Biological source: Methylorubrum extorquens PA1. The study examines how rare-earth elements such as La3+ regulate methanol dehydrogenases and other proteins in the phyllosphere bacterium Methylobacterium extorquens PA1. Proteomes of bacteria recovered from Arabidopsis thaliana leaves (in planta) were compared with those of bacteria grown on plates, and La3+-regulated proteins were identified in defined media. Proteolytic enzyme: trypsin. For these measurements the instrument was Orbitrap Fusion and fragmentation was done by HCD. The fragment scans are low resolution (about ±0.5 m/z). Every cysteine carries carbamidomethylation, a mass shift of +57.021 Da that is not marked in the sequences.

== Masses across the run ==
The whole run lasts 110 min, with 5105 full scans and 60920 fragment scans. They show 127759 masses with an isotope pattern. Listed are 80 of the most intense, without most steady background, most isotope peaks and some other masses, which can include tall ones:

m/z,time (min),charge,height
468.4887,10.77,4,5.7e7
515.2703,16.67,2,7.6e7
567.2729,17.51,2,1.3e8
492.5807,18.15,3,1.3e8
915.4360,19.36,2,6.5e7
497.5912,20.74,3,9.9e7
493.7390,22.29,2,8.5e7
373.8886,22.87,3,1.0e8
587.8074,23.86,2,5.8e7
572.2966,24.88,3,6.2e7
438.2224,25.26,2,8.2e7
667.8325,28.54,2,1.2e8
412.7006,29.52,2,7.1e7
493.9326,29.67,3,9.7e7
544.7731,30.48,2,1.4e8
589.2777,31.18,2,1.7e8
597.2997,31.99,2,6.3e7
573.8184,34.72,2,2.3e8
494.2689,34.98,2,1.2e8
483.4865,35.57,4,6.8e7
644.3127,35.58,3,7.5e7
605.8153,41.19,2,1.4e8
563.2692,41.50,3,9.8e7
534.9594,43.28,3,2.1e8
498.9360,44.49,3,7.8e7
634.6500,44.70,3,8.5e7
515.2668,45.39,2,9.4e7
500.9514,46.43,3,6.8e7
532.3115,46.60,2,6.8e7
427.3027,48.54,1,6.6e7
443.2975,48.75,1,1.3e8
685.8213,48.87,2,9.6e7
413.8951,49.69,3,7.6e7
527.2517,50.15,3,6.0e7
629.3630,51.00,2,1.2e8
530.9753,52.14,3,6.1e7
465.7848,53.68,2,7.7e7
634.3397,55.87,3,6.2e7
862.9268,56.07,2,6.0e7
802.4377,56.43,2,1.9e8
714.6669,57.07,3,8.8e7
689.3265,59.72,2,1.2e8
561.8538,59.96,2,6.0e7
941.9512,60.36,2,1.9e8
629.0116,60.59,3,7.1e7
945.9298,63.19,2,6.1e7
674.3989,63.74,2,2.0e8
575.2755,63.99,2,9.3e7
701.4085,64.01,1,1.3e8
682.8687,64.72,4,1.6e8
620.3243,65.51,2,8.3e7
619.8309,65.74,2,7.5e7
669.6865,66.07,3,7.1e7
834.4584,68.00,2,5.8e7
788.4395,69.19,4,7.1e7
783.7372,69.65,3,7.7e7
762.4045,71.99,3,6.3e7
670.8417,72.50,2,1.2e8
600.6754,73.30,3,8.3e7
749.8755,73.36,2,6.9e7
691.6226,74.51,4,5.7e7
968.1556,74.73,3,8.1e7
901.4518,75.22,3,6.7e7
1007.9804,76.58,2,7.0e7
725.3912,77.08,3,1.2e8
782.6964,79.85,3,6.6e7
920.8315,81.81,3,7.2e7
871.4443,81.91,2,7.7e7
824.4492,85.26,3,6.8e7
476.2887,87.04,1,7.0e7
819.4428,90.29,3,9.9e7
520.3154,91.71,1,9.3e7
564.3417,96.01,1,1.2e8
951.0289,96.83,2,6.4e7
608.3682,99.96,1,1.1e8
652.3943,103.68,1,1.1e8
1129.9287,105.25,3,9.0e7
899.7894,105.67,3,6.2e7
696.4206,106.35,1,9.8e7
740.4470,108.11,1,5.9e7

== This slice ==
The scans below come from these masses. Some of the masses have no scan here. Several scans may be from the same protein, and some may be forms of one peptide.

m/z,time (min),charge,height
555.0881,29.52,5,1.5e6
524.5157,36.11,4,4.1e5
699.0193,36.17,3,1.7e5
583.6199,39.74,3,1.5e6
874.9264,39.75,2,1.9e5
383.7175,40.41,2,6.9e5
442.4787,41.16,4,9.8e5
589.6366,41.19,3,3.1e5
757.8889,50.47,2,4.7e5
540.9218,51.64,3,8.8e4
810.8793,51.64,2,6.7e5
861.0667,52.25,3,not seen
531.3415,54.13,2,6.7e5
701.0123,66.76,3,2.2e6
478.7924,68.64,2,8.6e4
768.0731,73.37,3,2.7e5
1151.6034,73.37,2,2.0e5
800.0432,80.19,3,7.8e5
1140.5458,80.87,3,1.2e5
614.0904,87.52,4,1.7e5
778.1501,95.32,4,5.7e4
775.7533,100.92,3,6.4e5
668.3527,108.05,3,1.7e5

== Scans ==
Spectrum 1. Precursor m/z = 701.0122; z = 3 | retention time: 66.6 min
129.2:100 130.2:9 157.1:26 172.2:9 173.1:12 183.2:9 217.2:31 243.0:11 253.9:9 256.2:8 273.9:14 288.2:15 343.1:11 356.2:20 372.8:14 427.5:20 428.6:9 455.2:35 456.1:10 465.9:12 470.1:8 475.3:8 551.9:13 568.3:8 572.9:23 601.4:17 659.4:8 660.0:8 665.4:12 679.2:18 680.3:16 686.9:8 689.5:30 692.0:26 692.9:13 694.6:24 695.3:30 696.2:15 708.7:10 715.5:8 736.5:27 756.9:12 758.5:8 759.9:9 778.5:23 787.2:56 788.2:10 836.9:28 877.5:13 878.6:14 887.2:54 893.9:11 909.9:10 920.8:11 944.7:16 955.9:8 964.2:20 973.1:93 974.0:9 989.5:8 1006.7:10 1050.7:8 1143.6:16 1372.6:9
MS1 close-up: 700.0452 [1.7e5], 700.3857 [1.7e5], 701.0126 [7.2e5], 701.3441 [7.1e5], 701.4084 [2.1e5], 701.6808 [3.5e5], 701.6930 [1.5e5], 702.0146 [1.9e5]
Leading candidate: GVGDTVTVNDHEFEIAEIR (prob. 0.99)
Annotated peaks: y2 288.2, y5 601.4, y7 877.5, y8 1006.7, y9 1143.6, y11 1372.6, y12^2+ 736.5, y13^2+ 787.2, y14^2+ 836.9, y15^2+ 887.2, y16^2+ 944.7, y17^2+ 973.1, b2 157.1, y8-NH3 989.5, a2 129.2, b18^2+ or y17-H2O^2+ 964.2, parent-H2O^3+ 695.3

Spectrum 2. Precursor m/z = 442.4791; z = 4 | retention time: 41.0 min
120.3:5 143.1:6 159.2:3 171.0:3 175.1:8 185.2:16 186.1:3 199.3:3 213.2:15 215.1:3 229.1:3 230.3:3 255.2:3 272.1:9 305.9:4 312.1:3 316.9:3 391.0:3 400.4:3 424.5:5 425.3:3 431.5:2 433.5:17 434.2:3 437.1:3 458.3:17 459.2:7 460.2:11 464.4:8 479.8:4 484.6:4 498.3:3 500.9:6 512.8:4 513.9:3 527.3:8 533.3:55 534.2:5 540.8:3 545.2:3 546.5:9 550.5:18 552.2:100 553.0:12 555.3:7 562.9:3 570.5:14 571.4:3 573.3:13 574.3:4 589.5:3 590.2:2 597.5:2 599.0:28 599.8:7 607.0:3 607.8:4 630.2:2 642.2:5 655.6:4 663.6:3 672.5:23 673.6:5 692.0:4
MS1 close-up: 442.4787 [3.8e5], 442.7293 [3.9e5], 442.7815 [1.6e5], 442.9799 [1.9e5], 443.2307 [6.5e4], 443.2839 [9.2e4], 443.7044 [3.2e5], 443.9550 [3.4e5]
Leading candidate: LGPREDVVRDGDWPR (prob. 0.99)
Annotated peaks: y1 175.1, y2 272.1, y3 458.3, y4 573.3, y5 630.2, y9^2+ 550.5, y11^2+ 672.5, y13^3+ 533.3, y14^3+ 552.2, b2 171.0, b8^2+ 433.5, y10-H2O^2+ 599.0, a2 143.1, W immonium 159.2, y4 13C 574.3

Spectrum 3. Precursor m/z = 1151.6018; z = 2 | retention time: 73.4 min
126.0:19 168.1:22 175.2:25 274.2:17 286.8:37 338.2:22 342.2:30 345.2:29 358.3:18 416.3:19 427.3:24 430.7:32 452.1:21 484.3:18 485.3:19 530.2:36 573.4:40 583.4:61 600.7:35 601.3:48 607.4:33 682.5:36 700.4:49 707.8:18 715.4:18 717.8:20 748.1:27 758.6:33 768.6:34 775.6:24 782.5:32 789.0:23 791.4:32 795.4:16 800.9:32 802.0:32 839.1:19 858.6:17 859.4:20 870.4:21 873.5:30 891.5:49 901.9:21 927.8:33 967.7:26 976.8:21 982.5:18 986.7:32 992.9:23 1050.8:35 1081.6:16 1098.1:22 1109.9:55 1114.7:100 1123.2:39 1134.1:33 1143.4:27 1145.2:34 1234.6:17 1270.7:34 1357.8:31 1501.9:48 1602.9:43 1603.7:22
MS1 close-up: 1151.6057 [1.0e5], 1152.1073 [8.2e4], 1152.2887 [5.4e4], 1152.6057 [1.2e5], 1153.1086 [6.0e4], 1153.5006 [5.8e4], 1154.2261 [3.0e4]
Leading candidate: SGAVSGAAVTGSSGVGAIDSAALAAVR (prob. 0.99)
Annotated peaks: y1 175.2, y2 274.2, y3 345.2, y4 416.3, y6 600.7, y8 758.6, y9 873.5, y10 986.7, y12 1114.7, y13^2+ 607.4, y14 1270.7, y15 1357.8, y17 1501.9, y18 1602.9, b7 530.2, b8 601.3, b9 700.4, b11 858.6, b8-H2O 583.4, b9-H2O 682.5, a8 573.4

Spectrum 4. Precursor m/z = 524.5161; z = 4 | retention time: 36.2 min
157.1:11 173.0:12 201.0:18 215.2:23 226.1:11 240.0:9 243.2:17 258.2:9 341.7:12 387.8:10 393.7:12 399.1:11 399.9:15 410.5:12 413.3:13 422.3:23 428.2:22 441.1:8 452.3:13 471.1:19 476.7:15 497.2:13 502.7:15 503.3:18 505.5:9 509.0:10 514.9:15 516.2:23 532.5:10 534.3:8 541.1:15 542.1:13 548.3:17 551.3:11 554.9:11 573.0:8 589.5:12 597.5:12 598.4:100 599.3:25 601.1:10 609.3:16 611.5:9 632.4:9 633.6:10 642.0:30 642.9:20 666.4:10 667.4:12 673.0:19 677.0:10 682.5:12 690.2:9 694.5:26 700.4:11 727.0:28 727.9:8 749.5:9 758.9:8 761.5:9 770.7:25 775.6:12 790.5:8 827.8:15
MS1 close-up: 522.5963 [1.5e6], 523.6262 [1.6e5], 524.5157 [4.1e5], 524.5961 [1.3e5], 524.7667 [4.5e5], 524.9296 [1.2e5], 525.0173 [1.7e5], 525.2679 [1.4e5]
Leading candidate: LEAELSGLSPQQDKADHTR (prob. 0.99)
Annotated peaks: y3 413.3, y10^2+ 598.4, y11^2+ 642.0, y13^2+ 727.0, b2 243.2, b7 700.4, a2 215.2

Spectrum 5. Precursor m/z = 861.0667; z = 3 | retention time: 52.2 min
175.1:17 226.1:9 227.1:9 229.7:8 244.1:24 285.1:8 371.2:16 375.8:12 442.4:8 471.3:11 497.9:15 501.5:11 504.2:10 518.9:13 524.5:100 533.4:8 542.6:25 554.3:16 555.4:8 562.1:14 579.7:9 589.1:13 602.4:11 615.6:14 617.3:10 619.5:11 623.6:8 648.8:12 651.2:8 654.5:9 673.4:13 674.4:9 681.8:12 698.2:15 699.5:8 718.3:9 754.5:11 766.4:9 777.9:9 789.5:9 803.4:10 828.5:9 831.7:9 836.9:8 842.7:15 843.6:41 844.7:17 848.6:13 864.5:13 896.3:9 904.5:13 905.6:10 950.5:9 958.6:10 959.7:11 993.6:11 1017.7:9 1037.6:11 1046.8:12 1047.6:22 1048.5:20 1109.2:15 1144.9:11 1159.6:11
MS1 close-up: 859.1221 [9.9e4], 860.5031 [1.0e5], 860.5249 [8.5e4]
Leading candidate: GM(ox)ADDETQPNTATSVPPVGPNDPVR (prob. 0.90)
Annotated peaks: y1 175.1, y3 371.2, y7 754.5, y9 950.5, y10 1047.6, y10^2+ 524.5, b8 864.5, y12^2+ or b6-H2O 617.3, b14^2+ or b7-H2O 718.3

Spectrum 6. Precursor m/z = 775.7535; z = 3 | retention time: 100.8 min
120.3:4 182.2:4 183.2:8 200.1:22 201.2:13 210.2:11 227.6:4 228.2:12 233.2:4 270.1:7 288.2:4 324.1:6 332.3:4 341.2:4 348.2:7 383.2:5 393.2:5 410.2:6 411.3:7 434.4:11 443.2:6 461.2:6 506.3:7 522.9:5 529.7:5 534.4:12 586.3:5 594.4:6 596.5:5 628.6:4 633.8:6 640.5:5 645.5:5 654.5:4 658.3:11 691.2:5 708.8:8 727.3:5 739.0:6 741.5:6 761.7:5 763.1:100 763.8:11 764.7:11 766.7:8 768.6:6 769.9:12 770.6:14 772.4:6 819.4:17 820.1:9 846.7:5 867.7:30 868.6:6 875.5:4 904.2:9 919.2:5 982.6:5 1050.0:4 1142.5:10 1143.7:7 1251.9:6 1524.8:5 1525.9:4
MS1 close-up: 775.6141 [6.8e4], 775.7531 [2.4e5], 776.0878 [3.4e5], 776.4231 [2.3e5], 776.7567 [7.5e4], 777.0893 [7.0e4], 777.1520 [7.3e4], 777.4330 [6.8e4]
Leading candidate: QVISIFLPGDLCDPHVFVLR (prob. 0.99)
Annotated peaks: y2 288.2, y4 534.4, y6 770.6, y7 867.7, y7^2+ 434.4, y8 982.6, y9 1142.5, y10^2+ 628.6, y13 1524.8, y13^2+ 763.1, y14^2+ 819.4, b2 228.2, b3 341.2, b2-H2O 210.2, b4-H2O 410.2, b4-NH3 411.3, a2 200.1, F immonium 120.3, y7 13C 868.6, y9 13C 1143.7, y13 13C 1525.9

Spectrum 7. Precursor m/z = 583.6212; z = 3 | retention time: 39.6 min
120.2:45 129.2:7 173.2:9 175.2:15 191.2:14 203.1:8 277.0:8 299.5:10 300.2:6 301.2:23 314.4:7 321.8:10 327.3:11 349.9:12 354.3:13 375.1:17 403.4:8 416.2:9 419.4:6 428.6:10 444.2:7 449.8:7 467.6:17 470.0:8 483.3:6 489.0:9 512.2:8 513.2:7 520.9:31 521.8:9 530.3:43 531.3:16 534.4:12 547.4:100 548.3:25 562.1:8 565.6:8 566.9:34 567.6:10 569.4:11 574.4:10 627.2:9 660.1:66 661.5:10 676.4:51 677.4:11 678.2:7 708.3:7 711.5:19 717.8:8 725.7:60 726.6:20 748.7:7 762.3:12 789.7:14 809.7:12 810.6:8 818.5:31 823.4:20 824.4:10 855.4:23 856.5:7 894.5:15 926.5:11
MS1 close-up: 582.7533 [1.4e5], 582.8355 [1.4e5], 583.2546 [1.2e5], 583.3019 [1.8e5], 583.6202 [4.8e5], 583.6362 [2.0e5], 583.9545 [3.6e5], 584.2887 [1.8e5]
Leading candidate: KNSAEPVEAFEGDTVR (prob. 0.99)
Annotated peaks: y1 175.2, y3 375.1, y5 547.4, y6 676.4, y7 823.4, y8 894.5, y10^2+ 562.1, b5 530.3, b6 627.2, b6^2+ 314.4, b8 855.4, b8^2+ 428.6, b9 926.5, b7-H2O 708.3, b8-H2O^2+ 419.4, F immonium 120.2, b5 13C 531.3, y5 13C 548.3, y6 13C 677.4, y7 13C 824.4, b8 13C 856.5

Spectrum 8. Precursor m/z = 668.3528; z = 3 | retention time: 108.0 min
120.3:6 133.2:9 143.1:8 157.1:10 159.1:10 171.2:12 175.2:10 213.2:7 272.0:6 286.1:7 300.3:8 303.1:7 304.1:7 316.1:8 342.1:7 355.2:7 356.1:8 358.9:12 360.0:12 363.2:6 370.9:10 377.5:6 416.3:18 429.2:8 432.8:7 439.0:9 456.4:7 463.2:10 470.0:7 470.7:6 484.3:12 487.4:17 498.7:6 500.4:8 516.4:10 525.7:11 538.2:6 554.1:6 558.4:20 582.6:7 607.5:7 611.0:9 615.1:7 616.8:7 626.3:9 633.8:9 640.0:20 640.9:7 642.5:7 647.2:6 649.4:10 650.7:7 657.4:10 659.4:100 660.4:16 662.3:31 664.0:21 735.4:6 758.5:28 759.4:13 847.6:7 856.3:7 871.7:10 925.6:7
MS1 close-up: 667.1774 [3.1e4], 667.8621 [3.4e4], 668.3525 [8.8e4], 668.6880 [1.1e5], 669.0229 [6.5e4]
Leading candidate: VAEALWWEM(ox)LVTAAIQR (prob. 0.99)
Annotated peaks: y1 175.2, y2 303.1, y3 416.3, y4 487.4, y5 558.4, y6 659.4, y7 758.5, b2 171.2, b3 300.3, b5 484.3, y1-H2O 157.1, b11-H2O^2+ 664.0, parent-H2O^3+ 662.3, W immonium 159.1, y6 13C 660.4, y7 13C 759.4

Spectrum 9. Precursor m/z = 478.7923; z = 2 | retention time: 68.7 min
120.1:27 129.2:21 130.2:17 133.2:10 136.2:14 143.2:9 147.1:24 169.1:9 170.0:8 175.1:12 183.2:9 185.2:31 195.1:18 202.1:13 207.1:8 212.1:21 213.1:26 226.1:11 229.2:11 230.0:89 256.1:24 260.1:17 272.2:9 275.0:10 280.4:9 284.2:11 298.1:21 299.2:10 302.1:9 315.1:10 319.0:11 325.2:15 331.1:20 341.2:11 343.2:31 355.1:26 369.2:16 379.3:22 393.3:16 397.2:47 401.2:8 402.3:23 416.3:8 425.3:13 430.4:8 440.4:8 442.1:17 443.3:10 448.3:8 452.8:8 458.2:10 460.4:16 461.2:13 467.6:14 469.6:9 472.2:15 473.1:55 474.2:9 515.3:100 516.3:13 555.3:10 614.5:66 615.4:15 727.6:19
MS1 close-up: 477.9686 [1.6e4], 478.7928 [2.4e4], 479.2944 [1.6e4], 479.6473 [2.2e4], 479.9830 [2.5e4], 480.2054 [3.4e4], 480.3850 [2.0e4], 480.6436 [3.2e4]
Leading candidate: DNLVLAALK (prob. 0.99)
Annotated peaks: y1 147.1, y2 260.1, y3 331.1, y4 402.3, y5 515.3, y6 614.5, y7 727.6, b2 230.0, b3 343.2, b4 442.1, b5 555.3, b2-H2O 212.1, b2-NH3 213.1, b3-H2O 325.2, a2 202.1, a3 315.1, y5 13C 516.3, y6 13C 615.4

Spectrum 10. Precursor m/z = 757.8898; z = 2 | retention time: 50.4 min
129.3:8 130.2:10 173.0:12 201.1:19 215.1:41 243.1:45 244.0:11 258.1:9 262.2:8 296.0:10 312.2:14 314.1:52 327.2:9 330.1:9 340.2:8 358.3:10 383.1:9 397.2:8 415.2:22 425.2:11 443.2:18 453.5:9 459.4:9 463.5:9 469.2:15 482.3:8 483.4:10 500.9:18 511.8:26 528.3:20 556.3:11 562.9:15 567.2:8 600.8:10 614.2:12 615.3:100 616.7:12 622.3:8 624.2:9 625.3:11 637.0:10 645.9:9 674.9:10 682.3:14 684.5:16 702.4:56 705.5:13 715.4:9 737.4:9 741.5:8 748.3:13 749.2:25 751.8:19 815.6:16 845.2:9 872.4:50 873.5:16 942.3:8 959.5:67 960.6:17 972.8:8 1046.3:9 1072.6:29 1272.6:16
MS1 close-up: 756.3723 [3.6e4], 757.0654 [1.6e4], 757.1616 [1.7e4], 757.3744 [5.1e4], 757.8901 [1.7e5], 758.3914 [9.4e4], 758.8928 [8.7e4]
Leading candidate: LEAELSGLSPQQDK (prob. 0.99)
Annotated peaks: y2 262.2, y5 615.3, y6 702.4, y8 872.4, y9 959.5, y10 1072.6, y12 1272.6, y12^2+ 637.0, b2 243.1, b3 314.1, b4 443.2, b5 556.3, b4-H2O 425.2, b6-H2O 625.3, b7-H2O 682.3, a2 215.1, a4 415.2, a5 528.3, y8 13C 873.5, y9 13C 960.6

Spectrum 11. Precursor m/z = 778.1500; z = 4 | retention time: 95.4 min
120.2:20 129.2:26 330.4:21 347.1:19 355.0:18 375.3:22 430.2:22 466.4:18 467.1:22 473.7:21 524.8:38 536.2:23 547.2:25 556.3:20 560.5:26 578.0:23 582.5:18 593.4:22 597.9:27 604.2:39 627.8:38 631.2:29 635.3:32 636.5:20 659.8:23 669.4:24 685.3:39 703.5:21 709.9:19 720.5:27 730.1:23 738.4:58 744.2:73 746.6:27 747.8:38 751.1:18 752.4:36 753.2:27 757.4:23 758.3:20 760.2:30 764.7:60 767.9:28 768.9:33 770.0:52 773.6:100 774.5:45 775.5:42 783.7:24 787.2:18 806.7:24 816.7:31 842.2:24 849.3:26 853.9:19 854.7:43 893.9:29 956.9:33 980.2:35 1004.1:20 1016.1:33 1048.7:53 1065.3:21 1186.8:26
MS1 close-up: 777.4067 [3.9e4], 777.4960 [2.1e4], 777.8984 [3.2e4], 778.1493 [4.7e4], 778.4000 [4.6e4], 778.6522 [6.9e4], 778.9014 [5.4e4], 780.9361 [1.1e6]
Leading candidate: GRQLTIPDFSALQATSLFDPAYLHYER (prob. 0.85)
Annotated peaks: y3 467.1, y4 604.2, y8 1048.7, y8^2+ 524.8, y9^2+ 582.5, y13^2+ 806.7, y14^2+ 842.2, b5 556.3, b6 669.4, b11 1186.8, parent-H2O^4+ 773.6, F immonium 120.2

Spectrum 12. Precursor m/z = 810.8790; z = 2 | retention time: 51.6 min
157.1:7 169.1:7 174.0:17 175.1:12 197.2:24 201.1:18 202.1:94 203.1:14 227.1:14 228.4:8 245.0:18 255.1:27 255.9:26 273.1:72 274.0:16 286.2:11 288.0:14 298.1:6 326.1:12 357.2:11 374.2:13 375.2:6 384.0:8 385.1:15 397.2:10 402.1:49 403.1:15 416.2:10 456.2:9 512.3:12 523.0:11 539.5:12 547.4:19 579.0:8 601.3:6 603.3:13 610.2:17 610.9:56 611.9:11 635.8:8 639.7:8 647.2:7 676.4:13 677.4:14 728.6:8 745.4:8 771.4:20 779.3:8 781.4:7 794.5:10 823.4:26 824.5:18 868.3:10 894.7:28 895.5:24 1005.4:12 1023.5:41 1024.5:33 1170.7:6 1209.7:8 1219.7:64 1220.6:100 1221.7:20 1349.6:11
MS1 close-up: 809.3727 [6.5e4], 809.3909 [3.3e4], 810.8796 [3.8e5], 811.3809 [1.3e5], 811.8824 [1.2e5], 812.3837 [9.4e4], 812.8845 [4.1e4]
Relative to scan 7, the neutral mass is about 128.10 Da lighter. Shared peaks include scan 7's y5, y6, y7 and y8. Shifted by that mass: that scan's b5 to 402.1 (b4 here).
Leading candidate: NSAEPVEAFEGDTVR (prob. 0.99)
Annotated peaks: y5 547.4, y6 676.4, y7 823.4, y8 894.7, y9 1023.5, y9^2+ 512.3, y11 1219.7, y11^2+ 610.2, b2 202.1, b3 273.1, b4 402.1, y1-H2O 157.1, y3-H2O 357.2, y9-H2O 1005.4, y11-H2O^2+ 601.3, b3-H2O 255.1, b4-H2O 384.0, b4-NH3 385.1, b8-NH3 781.4, a2 174.0, a3 245.0, a4 374.2, b4 13C 403.1, y7 13C 824.5, y9 13C 1024.5

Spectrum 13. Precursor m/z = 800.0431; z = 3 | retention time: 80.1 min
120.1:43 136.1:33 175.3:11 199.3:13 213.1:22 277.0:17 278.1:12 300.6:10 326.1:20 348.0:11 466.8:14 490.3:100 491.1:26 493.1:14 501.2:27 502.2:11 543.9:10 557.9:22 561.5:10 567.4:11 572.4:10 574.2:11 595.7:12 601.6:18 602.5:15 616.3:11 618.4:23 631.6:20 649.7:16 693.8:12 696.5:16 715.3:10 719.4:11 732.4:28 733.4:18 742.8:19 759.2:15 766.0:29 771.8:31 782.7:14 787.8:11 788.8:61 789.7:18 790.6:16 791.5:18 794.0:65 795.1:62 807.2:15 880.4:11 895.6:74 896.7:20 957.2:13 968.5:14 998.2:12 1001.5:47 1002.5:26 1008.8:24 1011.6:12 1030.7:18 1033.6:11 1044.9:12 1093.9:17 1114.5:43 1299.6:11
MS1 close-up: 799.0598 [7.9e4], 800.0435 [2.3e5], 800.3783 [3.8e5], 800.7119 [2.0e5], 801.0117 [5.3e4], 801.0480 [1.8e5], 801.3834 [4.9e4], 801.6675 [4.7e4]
Leading candidate: AMREDDAPDLFEIYNQPAFR (prob. 0.99)
Annotated peaks: y1 175.3, y4 490.3, y5 618.4, y6 732.4, y7 895.6, y8 1008.8, b9 1001.5, b9^2+ 501.2, b10 1114.5, b10^2+ 557.9, b11^2+ 631.6, parent-H2O^3+ 794.0, F immonium 120.1, Y immonium 136.1, y4 13C 491.1, y7 13C 896.7, b9 13C 1002.5

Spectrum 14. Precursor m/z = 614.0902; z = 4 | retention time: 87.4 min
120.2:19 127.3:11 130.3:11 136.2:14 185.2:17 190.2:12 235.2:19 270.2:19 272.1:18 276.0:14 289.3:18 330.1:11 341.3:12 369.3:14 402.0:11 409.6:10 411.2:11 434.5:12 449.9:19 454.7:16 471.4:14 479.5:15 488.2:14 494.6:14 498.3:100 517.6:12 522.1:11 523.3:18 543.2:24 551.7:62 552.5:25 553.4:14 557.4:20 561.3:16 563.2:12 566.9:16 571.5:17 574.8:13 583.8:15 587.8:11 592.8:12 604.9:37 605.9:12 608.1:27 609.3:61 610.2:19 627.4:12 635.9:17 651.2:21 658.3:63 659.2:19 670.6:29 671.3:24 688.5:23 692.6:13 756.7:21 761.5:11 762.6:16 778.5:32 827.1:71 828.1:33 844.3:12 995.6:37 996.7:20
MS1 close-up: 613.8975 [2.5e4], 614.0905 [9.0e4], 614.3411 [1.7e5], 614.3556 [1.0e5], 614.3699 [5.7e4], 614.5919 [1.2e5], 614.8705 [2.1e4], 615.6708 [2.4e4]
Relative to scan 6, the neutral mass is about 128.09 Da heavier. The peaks in common include that scan's b3. Moved by the same mass, divided by the ion's charge: scan 6's y7 to 995.6 (y8 here), y10^2+ to 692.6 (y11^2+ here), y13^2+ to 827.1 (y14^2+ here).
Leading candidate: QVISIFLPGDLCDPHVFVLRK (prob. 0.90)
Annotated peaks: y6 761.5, y8 995.6, y10^2+ 635.9, y11^2+ 692.6, y14^2+ 827.1, y14^3+ 551.7, b3 341.3, b6 688.5, b4-NH3 411.2, b5-H2O 523.3, y7^2+ or b8^2+ 449.9, y8^2+ or y4-NH3 498.3, y13^2+ or b14^2+ 778.5, F immonium 120.2, y8 13C 996.7

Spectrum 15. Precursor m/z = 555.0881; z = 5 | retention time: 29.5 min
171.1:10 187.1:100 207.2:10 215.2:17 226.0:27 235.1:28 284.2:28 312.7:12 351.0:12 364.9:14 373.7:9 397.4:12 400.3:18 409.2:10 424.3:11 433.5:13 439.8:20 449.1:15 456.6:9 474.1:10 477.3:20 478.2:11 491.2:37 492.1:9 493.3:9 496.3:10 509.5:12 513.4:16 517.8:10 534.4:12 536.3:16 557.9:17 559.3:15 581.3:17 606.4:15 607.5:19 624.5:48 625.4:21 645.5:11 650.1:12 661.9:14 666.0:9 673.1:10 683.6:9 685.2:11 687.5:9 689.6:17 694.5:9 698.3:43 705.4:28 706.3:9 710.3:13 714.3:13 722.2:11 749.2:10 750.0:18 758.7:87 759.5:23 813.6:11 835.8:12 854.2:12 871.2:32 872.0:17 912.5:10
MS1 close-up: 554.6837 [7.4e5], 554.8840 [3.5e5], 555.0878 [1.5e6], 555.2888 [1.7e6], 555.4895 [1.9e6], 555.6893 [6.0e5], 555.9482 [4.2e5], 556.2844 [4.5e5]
Leading candidate: TLPHQGAPGTAPQPPHVQPHVPAGDHK (prob. 0.90)
Annotated peaks: y2 284.2, y6 624.5, y14^2+ 758.7, y16^2+ 871.2, b2 215.2, b4 449.1, b7 705.4, b5-H2O 559.3, a2 187.1, y6 13C 625.4, b7 13C 706.3

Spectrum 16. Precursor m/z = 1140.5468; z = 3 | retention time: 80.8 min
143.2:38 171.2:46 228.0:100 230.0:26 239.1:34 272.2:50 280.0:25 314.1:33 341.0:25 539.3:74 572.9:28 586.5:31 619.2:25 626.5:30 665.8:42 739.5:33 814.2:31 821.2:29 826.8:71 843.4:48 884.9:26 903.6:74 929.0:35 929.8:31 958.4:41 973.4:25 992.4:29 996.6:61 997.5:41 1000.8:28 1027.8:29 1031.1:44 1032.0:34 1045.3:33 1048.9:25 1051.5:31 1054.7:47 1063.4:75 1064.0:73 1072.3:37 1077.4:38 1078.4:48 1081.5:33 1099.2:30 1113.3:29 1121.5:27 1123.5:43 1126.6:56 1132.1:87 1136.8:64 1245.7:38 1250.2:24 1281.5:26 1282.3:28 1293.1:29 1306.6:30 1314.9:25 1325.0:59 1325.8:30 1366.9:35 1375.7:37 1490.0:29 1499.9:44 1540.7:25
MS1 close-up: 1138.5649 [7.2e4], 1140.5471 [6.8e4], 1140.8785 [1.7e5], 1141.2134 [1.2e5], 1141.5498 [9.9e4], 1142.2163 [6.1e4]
Leading candidate: AVGLTNDTSCEFPITQADLGDAM(ox)GLSTVHINR (prob. 0.99)
Annotated peaks: y4 539.3, y6 739.5, y7 826.8, y9 996.6, y14 1499.9, y16^2+ 843.4, y18^2+ 958.4, y20^2+ 1063.4, y21^2+ 1136.8, y23^2+ 1281.5, y24^2+ 1325.0, y27^2+ 1490.0, y28^2+ 1540.7, b2 171.2, b3 228.0, b4 341.0, b17^2+ 903.6, a2 143.2, y9 13C 997.5

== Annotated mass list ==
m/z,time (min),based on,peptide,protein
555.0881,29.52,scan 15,TLPHQGAPGTAPQPPHVQPHVPAGDHK,tatA
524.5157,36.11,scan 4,LEAELSGLSPQQDKADHTR,Transcription elongation factor (A0A1S1P419)
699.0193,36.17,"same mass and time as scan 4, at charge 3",LEAELSGLSPQQDKADHTR,Transcription elongation factor (A0A1S1P419)
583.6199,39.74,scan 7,KNSAEPVEAFEGDTVR,Transcription elongation factor (A0A1S1P419)
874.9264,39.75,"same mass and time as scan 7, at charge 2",KNSAEPVEAFEGDTVR,Transcription elongation factor (A0A1S1P419)
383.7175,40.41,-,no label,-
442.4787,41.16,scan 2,LGPREDVVRDGDWPR,Crp/Fnr family transcriptional regulator (A0A1S1P8P8)
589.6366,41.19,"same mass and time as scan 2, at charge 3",LGPREDVVRDGDWPR,Crp/Fnr family transcriptional regulator (A0A1S1P8P8)
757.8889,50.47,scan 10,LEAELSGLSPQQDK,Transcription elongation factor (A0A1S1P419)
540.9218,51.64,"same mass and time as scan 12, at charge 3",NSAEPVEAFEGDTVR,Transcription elongation factor (A0A1S1P419)
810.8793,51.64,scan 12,NSAEPVEAFEGDTVR,Transcription elongation factor (A0A1S1P419)
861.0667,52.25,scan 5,GM(ox)ADDETQPNTATSVPPVGPNDPVR,tatA
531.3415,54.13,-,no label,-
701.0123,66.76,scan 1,GVGDTVTVNDHEFEIAEIR,Transcription elongation factor (A0A1S1P419)
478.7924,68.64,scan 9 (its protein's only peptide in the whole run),DNLVLAALK,DUF1989 domain-containing protein (A0A2N9AM24) (rests on one peptide)
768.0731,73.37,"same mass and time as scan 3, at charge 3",SGAVSGAAVTGSSGVGAIDSAALAAVR,TonB family protein (A0AAX3WMB3)
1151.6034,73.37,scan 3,SGAVSGAAVTGSSGVGAIDSAALAAVR,TonB family protein (A0AAX3WMB3)
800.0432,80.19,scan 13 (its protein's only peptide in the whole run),AMREDDAPDLFEIYNQPAFR,GNAT family N-acetyltransferase (A0A1S1P2S8) (rests on one peptide)
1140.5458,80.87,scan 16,AVGLTNDTSCEFPITQADLGDAM(ox)GLSTVHINR,Crp/Fnr family transcriptional regulator (A0A1S1P8P8)
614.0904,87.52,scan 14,QVISIFLPGDLCDPHVFVLRK,Crp/Fnr family transcriptional regulator (A0A1S1P8P8)
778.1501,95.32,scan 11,GRQLTIPDFSALQATSLFDPAYLHYER,Crp/Fnr family transcriptional regulator (A0A1S1P8P8)
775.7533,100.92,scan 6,QVISIFLPGDLCDPHVFVLR,Crp/Fnr family transcriptional regulator (A0A1S1P8P8)
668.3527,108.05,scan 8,VAEALWWEM(ox)LVTAAIQR,Crp/Fnr family transcriptional regulator (A0A1S1P8P8)

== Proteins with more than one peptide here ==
- Scans 1, 4, 7, 10 and 12: 5 peptides of Transcription elongation factor (BK022_12395, A0A1S1P419, Methylorubrum extorquens). These scans cover residues 45-63, 75-90 and 136-154 of its 154 residues.
- Scans 2, 6, 8, 11, 14 and 16: 6 peptides of Crp/Fnr family transcriptional regulator (BK022_05920, A0A1S1P8P8, Methylorubrum extorquens). These scans cover residues 33-47, 69-89, 120-136, 164-195 and 210-236 of its 244 residues.
- Scans 5 and 15: 2 peptides of Sec-independent protein translocase protein TatA (tatA, A9W7L6, Methylorubrum extorquens). These scans cover residues 42-93 of its 95 residues.